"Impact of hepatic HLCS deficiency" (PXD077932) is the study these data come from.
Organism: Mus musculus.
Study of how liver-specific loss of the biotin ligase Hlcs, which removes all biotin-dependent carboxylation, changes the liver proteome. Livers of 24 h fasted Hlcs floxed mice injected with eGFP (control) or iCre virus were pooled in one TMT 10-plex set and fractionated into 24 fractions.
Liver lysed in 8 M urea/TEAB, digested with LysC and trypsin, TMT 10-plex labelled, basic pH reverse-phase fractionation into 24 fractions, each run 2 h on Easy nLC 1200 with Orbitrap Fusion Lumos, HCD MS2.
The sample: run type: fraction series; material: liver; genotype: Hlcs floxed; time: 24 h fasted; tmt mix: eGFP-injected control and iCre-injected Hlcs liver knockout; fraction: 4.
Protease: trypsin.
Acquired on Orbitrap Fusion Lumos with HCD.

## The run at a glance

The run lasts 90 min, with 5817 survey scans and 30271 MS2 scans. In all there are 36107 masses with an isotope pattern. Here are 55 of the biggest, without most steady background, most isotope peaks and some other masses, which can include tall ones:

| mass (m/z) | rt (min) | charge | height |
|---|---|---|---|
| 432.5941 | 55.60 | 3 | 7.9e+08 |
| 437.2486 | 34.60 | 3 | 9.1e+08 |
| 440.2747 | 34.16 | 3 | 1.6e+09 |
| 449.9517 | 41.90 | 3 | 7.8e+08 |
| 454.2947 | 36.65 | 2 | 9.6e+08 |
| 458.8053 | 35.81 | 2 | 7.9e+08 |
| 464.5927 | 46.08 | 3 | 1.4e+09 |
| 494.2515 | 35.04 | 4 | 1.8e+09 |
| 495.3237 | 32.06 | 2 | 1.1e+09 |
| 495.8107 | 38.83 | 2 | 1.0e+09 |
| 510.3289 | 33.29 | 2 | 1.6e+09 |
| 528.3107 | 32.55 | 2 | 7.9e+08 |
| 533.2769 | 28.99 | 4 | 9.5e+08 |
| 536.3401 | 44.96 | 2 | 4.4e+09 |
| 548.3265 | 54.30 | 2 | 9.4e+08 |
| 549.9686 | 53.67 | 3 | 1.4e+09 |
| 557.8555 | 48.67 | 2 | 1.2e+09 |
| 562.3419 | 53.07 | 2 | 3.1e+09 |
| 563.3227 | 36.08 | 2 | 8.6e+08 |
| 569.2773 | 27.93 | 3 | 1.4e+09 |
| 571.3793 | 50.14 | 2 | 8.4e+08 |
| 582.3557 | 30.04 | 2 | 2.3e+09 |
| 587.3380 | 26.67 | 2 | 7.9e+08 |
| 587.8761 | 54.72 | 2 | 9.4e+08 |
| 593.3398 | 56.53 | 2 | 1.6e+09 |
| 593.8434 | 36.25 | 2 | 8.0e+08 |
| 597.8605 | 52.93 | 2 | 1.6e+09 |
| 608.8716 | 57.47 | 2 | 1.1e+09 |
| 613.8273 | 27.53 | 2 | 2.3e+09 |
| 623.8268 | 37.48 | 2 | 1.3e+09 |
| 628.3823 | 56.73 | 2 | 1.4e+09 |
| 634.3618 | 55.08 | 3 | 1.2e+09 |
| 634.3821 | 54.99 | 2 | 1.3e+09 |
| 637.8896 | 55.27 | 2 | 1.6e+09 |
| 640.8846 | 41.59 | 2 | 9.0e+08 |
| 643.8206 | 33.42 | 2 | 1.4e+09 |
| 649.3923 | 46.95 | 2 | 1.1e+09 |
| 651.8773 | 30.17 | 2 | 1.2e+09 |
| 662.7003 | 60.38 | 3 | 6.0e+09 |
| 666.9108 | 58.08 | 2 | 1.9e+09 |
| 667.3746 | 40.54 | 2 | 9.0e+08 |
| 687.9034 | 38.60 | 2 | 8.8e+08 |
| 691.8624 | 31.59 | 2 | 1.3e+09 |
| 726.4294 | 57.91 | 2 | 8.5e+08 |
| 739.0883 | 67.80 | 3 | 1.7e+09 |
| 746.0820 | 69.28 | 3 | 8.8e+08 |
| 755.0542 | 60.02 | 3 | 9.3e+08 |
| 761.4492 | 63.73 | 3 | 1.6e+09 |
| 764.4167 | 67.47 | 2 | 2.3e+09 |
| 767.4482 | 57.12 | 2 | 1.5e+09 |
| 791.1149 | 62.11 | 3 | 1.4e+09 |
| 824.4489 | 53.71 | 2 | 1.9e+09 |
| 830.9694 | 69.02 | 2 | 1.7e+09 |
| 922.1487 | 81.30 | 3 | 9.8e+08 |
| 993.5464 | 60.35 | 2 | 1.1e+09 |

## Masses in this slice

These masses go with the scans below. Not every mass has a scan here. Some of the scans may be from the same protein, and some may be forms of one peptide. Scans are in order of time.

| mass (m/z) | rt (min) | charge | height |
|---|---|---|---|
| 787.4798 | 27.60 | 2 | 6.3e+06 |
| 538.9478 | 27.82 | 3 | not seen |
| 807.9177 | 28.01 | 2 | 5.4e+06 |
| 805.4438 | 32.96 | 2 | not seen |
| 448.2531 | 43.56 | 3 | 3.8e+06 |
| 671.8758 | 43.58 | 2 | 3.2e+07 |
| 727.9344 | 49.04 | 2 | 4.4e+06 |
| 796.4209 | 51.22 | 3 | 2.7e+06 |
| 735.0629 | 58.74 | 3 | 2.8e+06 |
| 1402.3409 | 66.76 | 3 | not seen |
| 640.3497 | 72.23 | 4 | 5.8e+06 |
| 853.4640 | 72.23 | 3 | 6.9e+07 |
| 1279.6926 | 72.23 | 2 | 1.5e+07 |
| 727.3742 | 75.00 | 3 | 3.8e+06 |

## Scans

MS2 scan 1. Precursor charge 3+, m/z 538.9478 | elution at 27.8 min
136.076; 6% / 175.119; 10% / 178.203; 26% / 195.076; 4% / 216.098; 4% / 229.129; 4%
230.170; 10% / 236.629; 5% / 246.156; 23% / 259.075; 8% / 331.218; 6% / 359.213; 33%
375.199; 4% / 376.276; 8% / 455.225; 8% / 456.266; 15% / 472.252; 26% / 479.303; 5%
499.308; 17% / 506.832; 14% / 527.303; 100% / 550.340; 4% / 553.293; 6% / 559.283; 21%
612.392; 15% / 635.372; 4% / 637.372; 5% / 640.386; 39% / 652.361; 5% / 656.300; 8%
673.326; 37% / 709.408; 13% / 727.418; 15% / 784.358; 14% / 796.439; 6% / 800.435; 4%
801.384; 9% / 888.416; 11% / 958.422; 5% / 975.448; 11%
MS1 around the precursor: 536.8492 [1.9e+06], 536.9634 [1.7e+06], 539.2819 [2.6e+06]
Match: [TMT6plex]-EPAISSQNSPEAR
Estimated probability: 0.99
Source protein: Transcription elongation factor A protein 1 (Tcea1, P10711)
Interpreted peaks: 175.119 (y1); 246.156 (y2); 375.199 (y3); 472.252 (y4); 236.629 (y4^2+); 559.283 (y5); 673.326 (y6); 801.384 (y7); 888.416 (y8); 975.448 (y9); 359.213 (b1); 456.266 (b2); 527.303 (b3); 640.386 (b4); 727.418 (b5); 229.129 (y2-NH3); 455.225 (y4-NH3); 656.300 (y6-NH3); 784.358 (y7-NH3); 958.422 (y9-NH3); 709.408 (b5-H2O); 796.439 (b6-H2O); 331.218 (a1); 499.308 (a3); 612.392 (a4); 216.098 (int(SQ)); 230.170 (whole tag)

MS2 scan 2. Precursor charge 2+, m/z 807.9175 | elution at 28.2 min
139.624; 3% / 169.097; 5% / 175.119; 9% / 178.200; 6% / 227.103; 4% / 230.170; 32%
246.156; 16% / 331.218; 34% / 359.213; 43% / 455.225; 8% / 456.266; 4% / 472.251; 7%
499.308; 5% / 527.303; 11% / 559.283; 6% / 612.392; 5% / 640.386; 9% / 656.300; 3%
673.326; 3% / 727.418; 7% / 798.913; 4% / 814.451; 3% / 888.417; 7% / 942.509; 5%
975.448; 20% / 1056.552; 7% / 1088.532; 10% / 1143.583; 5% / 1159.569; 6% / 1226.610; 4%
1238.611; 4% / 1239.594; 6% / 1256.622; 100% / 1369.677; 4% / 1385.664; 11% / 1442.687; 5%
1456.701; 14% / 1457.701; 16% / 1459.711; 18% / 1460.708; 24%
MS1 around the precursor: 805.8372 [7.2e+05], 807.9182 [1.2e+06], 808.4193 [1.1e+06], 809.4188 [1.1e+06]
Same neutral mass as scan 1, at another charge and at about the same time. Recurring here: scan 1's b5, y1, y2, y4, y5, y6, y8 and y9.
Match: [TMT6plex]-EPAISSQNSPEAR
Estimated probability: 0.99
Source protein: Transcription elongation factor A protein 1 (Tcea1, P10711)
Interpreted peaks: 175.119 (y1); 246.156 (y2); 472.251 (y4); 559.283 (y5); 673.326 (y6); 888.417 (y8); 975.448 (y9); 1088.532 (y10); 1159.569 (y11); 1256.622 (y12); 359.213 (b1); 456.266 (b2); 527.303 (b3); 640.386 (b4); 727.418 (b5); 814.451 (b6); 942.509 (b7); 1056.552 (b8); 1143.583 (b9); 1369.677 (b11); 455.225 (y4-NH3); 656.300 (y6-NH3); 1238.611 (y12-H2O); 1239.594 (y12-NH3); 331.218 (a1); 499.308 (a3); 612.392 (a4); 798.913 (parent-H2O^2+); 169.097 (int(PA)); 227.103 (int(PE)); 230.170 (whole tag)

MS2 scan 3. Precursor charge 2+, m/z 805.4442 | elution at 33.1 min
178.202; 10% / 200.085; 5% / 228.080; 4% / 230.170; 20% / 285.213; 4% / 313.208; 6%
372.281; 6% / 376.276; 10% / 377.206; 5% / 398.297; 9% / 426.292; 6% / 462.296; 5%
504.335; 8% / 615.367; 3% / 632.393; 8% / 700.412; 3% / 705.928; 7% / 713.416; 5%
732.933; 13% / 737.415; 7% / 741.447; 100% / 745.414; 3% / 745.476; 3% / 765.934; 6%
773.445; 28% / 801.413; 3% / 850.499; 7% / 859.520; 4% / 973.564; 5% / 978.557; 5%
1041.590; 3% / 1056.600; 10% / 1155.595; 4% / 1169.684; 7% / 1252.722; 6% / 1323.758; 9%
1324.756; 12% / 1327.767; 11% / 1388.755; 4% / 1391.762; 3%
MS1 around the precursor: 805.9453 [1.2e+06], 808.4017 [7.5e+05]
Match: [TMT6plex]-M[Oxidation]IM[Oxidation]NNIQQK[TMT6plex]
Estimated probability: 0.90
Source protein: SEC24 homolog D, COPII coat complex component (Sec24d, Q6NXL1)
Interpreted peaks: 376.276 (y1); 504.335 (y2); 632.393 (y3); 745.476 (y4); 859.520 (y5); 973.564 (y6); 377.206 (b1); 615.367 (y3-NH3); 1056.600 (y7-CH4SO); 1169.684 (y8-CH4SO); 426.292 (b2-CH4SO); 801.413 (b5-CH4SO); 462.296 (a2); 773.445 (parent-CH4SO^2+); 230.170 (whole tag)

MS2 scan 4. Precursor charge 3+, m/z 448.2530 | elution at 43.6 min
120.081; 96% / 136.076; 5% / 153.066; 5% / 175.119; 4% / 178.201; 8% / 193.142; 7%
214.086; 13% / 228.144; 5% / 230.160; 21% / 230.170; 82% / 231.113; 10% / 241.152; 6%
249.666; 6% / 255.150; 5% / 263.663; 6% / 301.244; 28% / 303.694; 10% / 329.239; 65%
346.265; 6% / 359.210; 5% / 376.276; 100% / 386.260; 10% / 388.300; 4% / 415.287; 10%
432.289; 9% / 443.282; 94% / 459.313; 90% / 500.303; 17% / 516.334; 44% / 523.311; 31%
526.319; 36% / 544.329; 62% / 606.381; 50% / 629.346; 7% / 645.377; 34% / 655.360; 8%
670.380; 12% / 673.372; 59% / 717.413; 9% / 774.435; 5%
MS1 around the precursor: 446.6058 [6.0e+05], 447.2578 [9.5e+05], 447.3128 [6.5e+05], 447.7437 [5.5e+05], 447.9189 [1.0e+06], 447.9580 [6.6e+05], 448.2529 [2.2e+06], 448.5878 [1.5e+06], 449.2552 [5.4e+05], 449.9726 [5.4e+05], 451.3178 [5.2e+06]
Match: [TMT6plex]-VNTEFM[Oxidation]K[TMT6plex]
Estimated probability: 0.99
Source protein: Tripeptidyl-peptidase 1 (Tpp1, O89023)
Interpreted peaks: 376.276 (y1); 523.311 (y2); 670.380 (y3); 329.239 (b1); 443.282 (b2); 544.329 (b3); 673.372 (b4); 459.313 (y2-CH4SO); 606.381 (y3-CH4SO); 526.319 (b3-H2O); 655.360 (b4-H2O); 301.244 (a1); 415.287 (a2); 516.334 (a3); 645.377 (a4); 120.081 (immonium F); 230.170 (whole tag)

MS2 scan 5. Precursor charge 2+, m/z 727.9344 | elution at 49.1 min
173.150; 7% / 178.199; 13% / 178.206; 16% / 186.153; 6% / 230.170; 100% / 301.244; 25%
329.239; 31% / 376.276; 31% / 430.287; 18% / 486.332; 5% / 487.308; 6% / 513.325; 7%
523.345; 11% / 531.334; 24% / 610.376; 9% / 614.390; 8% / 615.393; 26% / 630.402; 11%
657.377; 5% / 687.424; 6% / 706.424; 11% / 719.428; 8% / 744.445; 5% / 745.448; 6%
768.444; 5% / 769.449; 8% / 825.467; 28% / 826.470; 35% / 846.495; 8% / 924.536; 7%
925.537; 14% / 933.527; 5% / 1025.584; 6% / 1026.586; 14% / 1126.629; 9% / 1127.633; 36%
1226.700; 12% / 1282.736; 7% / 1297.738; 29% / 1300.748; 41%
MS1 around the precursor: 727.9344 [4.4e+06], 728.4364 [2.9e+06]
Match: [TMT6plex]-VTTVGGTSFK[TMT6plex]
Estimated probability: 0.99
Source protein: Tripeptidyl-peptidase 1 (Tpp1, O89023)
Interpreted peaks: 376.276 (y1); 523.345 (y2); 610.376 (y3); 768.444 (y5); 825.467 (y6); 924.536 (y7); 1025.584 (y8); 1126.629 (y9); 329.239 (b1); 430.287 (b2); 531.334 (b3); 630.402 (b4); 687.424 (b5); 744.445 (b6); 513.325 (b3-H2O); 301.244 (a1); 719.428 (parent-NH3^2+); 230.170 (whole tag)

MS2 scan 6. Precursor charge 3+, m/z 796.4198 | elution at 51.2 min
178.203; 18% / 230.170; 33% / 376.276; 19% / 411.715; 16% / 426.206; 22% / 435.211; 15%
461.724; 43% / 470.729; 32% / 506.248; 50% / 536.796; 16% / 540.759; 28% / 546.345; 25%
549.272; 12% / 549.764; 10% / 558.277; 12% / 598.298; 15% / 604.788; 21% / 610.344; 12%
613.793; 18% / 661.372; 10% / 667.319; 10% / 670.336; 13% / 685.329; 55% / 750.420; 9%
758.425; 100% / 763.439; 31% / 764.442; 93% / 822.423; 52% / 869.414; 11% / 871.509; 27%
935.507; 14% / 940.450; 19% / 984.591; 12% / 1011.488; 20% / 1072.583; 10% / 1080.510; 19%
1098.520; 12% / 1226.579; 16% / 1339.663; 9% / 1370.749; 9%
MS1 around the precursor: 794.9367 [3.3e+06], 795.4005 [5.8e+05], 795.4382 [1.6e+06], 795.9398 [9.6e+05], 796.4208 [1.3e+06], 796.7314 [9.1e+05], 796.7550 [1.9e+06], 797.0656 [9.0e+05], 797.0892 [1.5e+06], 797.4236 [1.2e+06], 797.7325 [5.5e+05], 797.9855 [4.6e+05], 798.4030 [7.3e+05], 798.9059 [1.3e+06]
Match: [TMT6plex]-HC[Carbamidomethyl]ASPSAASQLILPDSM[Oxidation]K[TMT6plex]
Estimated probability: 0.99
Source protein: SEC24 homolog D, COPII coat complex component (Sec24d, Q6NXL1)
Interpreted peaks: 376.276 (y1); 610.344 (y3); 822.423 (y5); 411.715 (y5^2+); 935.507 (y6); 598.298 (b3); 685.329 (b4); 869.414 (b6); 435.211 (b6^2+); 940.450 (b7); 470.729 (b7^2+); 1011.488 (b8); 506.248 (b8^2+); 1098.520 (b9); 549.764 (b9^2+); 1226.579 (b10); 613.793 (b10^2+); 1339.663 (b11); 670.336 (b11^2+); 546.345 (y3-CH4SO); 661.372 (y4-CH4SO); 758.425 (y5-CH4SO); 871.509 (y6-CH4SO); 984.591 (y7-CH4SO); 667.319 (b4-H2O); 426.206 (b6-H2O^2+); 461.724 (b7-H2O^2+); 1080.510 (b9-H2O); 540.759 (b9-H2O^2+); 604.788 (b10-H2O^2+); 230.170 (whole tag)

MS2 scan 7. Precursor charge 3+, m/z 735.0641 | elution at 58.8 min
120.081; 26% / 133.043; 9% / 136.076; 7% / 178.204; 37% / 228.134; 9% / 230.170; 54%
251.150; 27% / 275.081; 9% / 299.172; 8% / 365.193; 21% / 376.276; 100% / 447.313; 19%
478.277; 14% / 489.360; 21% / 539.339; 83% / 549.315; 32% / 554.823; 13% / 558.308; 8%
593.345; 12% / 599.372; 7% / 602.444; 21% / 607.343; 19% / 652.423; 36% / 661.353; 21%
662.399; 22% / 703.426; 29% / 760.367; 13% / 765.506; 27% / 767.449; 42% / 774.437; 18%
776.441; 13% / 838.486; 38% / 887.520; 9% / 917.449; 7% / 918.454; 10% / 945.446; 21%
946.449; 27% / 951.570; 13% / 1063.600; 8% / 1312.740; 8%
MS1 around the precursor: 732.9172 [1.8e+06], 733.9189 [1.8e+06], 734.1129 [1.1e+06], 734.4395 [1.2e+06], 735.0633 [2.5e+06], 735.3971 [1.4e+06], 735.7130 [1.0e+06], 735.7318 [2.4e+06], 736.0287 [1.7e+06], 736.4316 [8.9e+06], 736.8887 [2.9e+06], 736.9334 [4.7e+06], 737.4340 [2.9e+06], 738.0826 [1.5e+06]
Match: IHNLALNC[Carbamidomethyl]STQLADLYK[TMT6plex]
Estimated probability: 0.99
Source protein: SEC24 homolog D, COPII coat complex component (Sec24d, Q6NXL1)
Interpreted peaks: 376.276 (y1); 539.339 (y2); 652.423 (y3); 767.449 (y4); 838.486 (y5); 951.570 (y6); 251.150 (b2); 365.193 (b3); 478.277 (b4); 549.315 (b5); 662.399 (b6); 776.441 (b7); 918.454 (b8-H2O); 228.134 (int(NL)); 275.081 (int(NC[Carbamidomethyl])); 299.172 (int(NLA)); 133.043 (immonium C(cam)); 136.076 (immonium Y); 230.170 (whole tag)

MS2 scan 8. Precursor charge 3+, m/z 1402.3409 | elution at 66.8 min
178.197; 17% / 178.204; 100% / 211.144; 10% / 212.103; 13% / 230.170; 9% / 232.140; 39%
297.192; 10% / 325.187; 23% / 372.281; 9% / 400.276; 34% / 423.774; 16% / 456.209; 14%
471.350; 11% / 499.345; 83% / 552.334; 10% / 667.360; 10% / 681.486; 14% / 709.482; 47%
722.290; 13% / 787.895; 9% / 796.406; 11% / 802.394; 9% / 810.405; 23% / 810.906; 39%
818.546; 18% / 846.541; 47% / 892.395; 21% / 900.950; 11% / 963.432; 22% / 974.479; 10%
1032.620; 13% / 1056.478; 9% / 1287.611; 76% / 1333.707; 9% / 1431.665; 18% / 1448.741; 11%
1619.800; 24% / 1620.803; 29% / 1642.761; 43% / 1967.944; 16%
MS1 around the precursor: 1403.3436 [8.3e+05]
Match: [TMT6plex]-GLVPLHWADDDGNPTEQYPLNPNGSPGGIAGIC[Carbamidomethyl]SQDGR at M+1
Estimated probability: 0.85
Source protein: Phosphoribosylformylglycinamidine synthase (Pfas, Q5SUR0)
Interpreted peaks: 232.140 (y2); 722.290 (y6); 892.395 (y8); 963.432 (y9); 1287.611 (y13); 1431.665 (y15); 1642.761 (y17); 400.276 (b2); 499.345 (b3); 709.482 (b5); 846.541 (b6); 423.774 (b6^2+); 1032.620 (b7); 552.334 (b8^2+); 1333.707 (b10); 667.360 (b10^2+); 1448.741 (b11); 1619.800 (b13); 810.405 (b13^2+); 900.950 (b15-NH3^2+); 372.281 (a2); 471.350 (a3); 681.486 (a5); 818.546 (a6); 211.144 (int(PL)); 212.103 (int(NP)); 325.187 (int(PLN)); 456.209 (int(PTEQ)); 230.170 (whole tag); 810.906 (b13^2+ iso1); 1620.803 (b13 iso1)

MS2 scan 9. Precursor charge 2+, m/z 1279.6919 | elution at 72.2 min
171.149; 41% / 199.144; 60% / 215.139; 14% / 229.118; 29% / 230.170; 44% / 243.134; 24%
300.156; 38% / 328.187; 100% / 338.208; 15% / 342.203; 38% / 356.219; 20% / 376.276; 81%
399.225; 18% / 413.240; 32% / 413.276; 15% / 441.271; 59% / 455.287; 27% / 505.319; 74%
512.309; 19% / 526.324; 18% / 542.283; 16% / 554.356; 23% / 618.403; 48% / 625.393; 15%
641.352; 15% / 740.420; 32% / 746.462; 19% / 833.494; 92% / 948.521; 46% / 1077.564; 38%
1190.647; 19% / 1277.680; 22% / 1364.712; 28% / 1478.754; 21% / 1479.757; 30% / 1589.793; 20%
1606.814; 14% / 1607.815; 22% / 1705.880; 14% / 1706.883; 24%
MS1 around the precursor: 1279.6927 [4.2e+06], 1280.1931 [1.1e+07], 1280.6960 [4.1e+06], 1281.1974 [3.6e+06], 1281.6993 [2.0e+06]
Match: VVELLADIVQNSSLEDSQIEK[TMT6plex]
Estimated probability: 0.99
Source protein: Cytochrome b-c1 complex subunit 1, mitochondrial (Uqcrc1, Q9CZ13)
Interpreted peaks: 376.276 (y1); 505.319 (y2); 618.403 (y3); 746.462 (y4); 833.494 (y5); 948.521 (y6); 1077.564 (y7); 1190.647 (y8); 1277.680 (y9); 1364.712 (y10); 1478.754 (y11); 1606.814 (y12); 1705.880 (y13); 199.144 (b2); 328.187 (b3); 441.271 (b4); 554.356 (b5); 625.393 (b6); 740.420 (b7); 1589.793 (y12-NH3); 171.149 (a2); 413.276 (a4); 215.139 (int(EL-CO)); 229.118 (int(VE)); 243.134 (int(EL)); 300.156 (int(LAD)); 338.208 (int(ELL-H2O)); 342.203 (int(VEL)); 356.219 (int(ELL)); 399.225 (int(ADIV)); 413.240 (int(LLAD)); 455.287 (int(VELL)); 230.170 (whole tag); 1479.757 (y11 iso1); 1607.815 (y12 iso1); 1706.883 (y13 iso1)

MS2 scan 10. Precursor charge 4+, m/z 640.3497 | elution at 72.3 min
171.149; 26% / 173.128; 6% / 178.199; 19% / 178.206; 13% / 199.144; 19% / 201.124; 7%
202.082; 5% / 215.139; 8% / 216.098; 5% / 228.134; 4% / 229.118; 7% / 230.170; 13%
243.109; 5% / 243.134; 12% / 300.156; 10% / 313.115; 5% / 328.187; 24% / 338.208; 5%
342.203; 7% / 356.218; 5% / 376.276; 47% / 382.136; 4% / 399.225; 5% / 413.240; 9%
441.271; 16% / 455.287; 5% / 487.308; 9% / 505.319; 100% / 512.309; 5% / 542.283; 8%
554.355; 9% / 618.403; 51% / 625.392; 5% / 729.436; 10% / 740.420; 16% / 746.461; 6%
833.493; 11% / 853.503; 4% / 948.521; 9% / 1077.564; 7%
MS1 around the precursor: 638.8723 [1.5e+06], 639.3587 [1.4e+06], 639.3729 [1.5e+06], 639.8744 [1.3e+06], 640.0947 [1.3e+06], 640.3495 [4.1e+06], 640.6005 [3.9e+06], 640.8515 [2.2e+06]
Same neutral mass as scan 9, at another charge and at about the same time. Shared peaks include scan 9's b7, y1, y2, y3, y4, y5, y6 and y7.
Match: VVELLADIVQNSSLEDSQIEK[TMT6plex]
Estimated probability: 0.99
Source protein: Cytochrome b-c1 complex subunit 1, mitochondrial (Uqcrc1, Q9CZ13)
Interpreted peaks: 376.276 (y1); 505.319 (y2); 618.403 (y3); 746.461 (y4); 833.493 (y5); 948.521 (y6); 1077.564 (y7); 199.144 (b2); 328.187 (b3); 441.271 (b4); 554.355 (b5); 625.392 (b6); 740.420 (b7); 853.503 (b8); 487.308 (y2-H2O); 729.436 (y4-NH3); 171.149 (a2); 173.128 (int(SL-CO)); 201.124 (int(SL)); 202.082 (int(NS)); 215.139 (int(EL-CO)); 216.098 (int(SQ)); 228.134 (int(VQ)); 229.118 (int(VE)); 243.109 (int(QN)); 243.134 (int(EL)); 300.156 (int(LAD)); 338.208 (int(ELL-H2O)); 342.203 (int(VEL)); 356.218 (int(ELL)); 399.225 (int(ADIV)); 413.240 (int(LLAD)); 455.287 (int(VELL)); 230.170 (whole tag)

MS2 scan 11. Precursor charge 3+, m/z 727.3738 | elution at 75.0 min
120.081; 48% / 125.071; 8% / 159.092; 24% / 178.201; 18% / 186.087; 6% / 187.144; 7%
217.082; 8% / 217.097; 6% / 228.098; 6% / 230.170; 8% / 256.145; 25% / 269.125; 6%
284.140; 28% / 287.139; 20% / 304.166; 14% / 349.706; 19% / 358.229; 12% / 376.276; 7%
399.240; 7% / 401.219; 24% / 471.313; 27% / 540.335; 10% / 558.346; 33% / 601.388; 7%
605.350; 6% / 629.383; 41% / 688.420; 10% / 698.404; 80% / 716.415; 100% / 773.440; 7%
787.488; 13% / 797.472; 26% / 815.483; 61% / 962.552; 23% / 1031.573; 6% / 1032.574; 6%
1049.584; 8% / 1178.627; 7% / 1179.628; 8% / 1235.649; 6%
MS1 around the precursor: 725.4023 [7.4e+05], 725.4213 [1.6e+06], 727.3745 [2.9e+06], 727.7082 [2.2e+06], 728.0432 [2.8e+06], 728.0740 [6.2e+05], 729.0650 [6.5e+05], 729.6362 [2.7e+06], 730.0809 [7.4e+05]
Match: [TMT6plex]-GALSASVFSEGQTLDSPWV
Estimated probability: 0.99
Source protein: Methylthioribose-1-phosphate isomerase (Mri1, Q9CQT1)
Interpreted peaks: 304.166 (y2); 401.219 (y3); 358.229 (b2); 471.313 (b3); 558.346 (b4); 629.383 (b5); 716.415 (b6); 815.483 (b7); 962.552 (b8); 1049.584 (b9); 1178.627 (b10); 1235.649 (b11); 540.335 (b4-H2O); 698.404 (b6-H2O); 797.472 (b7-H2O); 1031.573 (b9-H2O); 601.388 (a5); 688.420 (a6); 787.488 (a7); 186.087 (int(GQ)); 217.082 (int(SE)); 256.145 (int(PW-CO)); 284.140 (int(PW)); 120.081 (immonium F); 159.092 (immonium W); 230.170 (whole tag); 1032.574 (b9-H2O iso1); 1179.628 (b10 iso1)

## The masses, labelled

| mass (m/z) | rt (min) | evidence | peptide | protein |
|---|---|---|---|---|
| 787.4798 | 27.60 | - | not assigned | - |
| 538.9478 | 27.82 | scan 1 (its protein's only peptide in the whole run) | [TMT6plex]-EPAISSQNSPEAR | Tcea1 (rests on one peptide) |
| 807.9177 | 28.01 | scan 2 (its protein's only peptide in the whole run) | [TMT6plex]-EPAISSQNSPEAR | Tcea1 (rests on one peptide) |
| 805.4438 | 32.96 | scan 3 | [TMT6plex]-M[Oxidation]IM[Oxidation]NNIQQK[TMT6plex] | Sec24d |
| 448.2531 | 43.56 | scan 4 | [TMT6plex]-VNTEFM[Oxidation]K[TMT6plex] | Tpp1 |
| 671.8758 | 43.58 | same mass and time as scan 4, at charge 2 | [TMT6plex]-VNTEFM[Oxidation]K[TMT6plex] | Tpp1 |
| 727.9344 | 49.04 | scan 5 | [TMT6plex]-VTTVGGTSFK[TMT6plex] | Tpp1 |
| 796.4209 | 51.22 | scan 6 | [TMT6plex]-HC[Carbamidomethyl]ASPSAASQLILPDSM[Oxidation]K[TMT6plex] | Sec24d |
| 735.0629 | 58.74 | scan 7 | IHNLALNC[Carbamidomethyl]STQLADLYK[TMT6plex] | Sec24d |
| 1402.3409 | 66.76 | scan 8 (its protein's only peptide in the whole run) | [TMT6plex]-GLVPLHWADDDGNPTEQYPLNPNGSPGGIAGIC[Carbamidomethyl]SQDGR at M+1 | Pfas (rests on one peptide) |
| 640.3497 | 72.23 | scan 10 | VVELLADIVQNSSLEDSQIEK[TMT6plex] | Uqcrc1 |
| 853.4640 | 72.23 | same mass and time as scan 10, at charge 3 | VVELLADIVQNSSLEDSQIEK[TMT6plex] | Uqcrc1 |
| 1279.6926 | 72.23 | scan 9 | VVELLADIVQNSSLEDSQIEK[TMT6plex] | Uqcrc1 |
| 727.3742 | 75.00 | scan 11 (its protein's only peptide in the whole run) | [TMT6plex]-GALSASVFSEGQTLDSPWV | Mri1 (rests on one peptide) |

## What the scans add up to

- Scans 3, 6 and 7: 3 peptides of SEC24 homolog D, COPII coat complex component (Sec24d, Q6NXL1). These scans cover residues 762-778, 823-840 and 972-980 of its 1032 residues.
- Scans 4 and 5: 2 peptides of Tripeptidyl-peptidase 1 (Tpp1, O89023). These scans cover residues 339-345 and 384-393 of its 562 residues.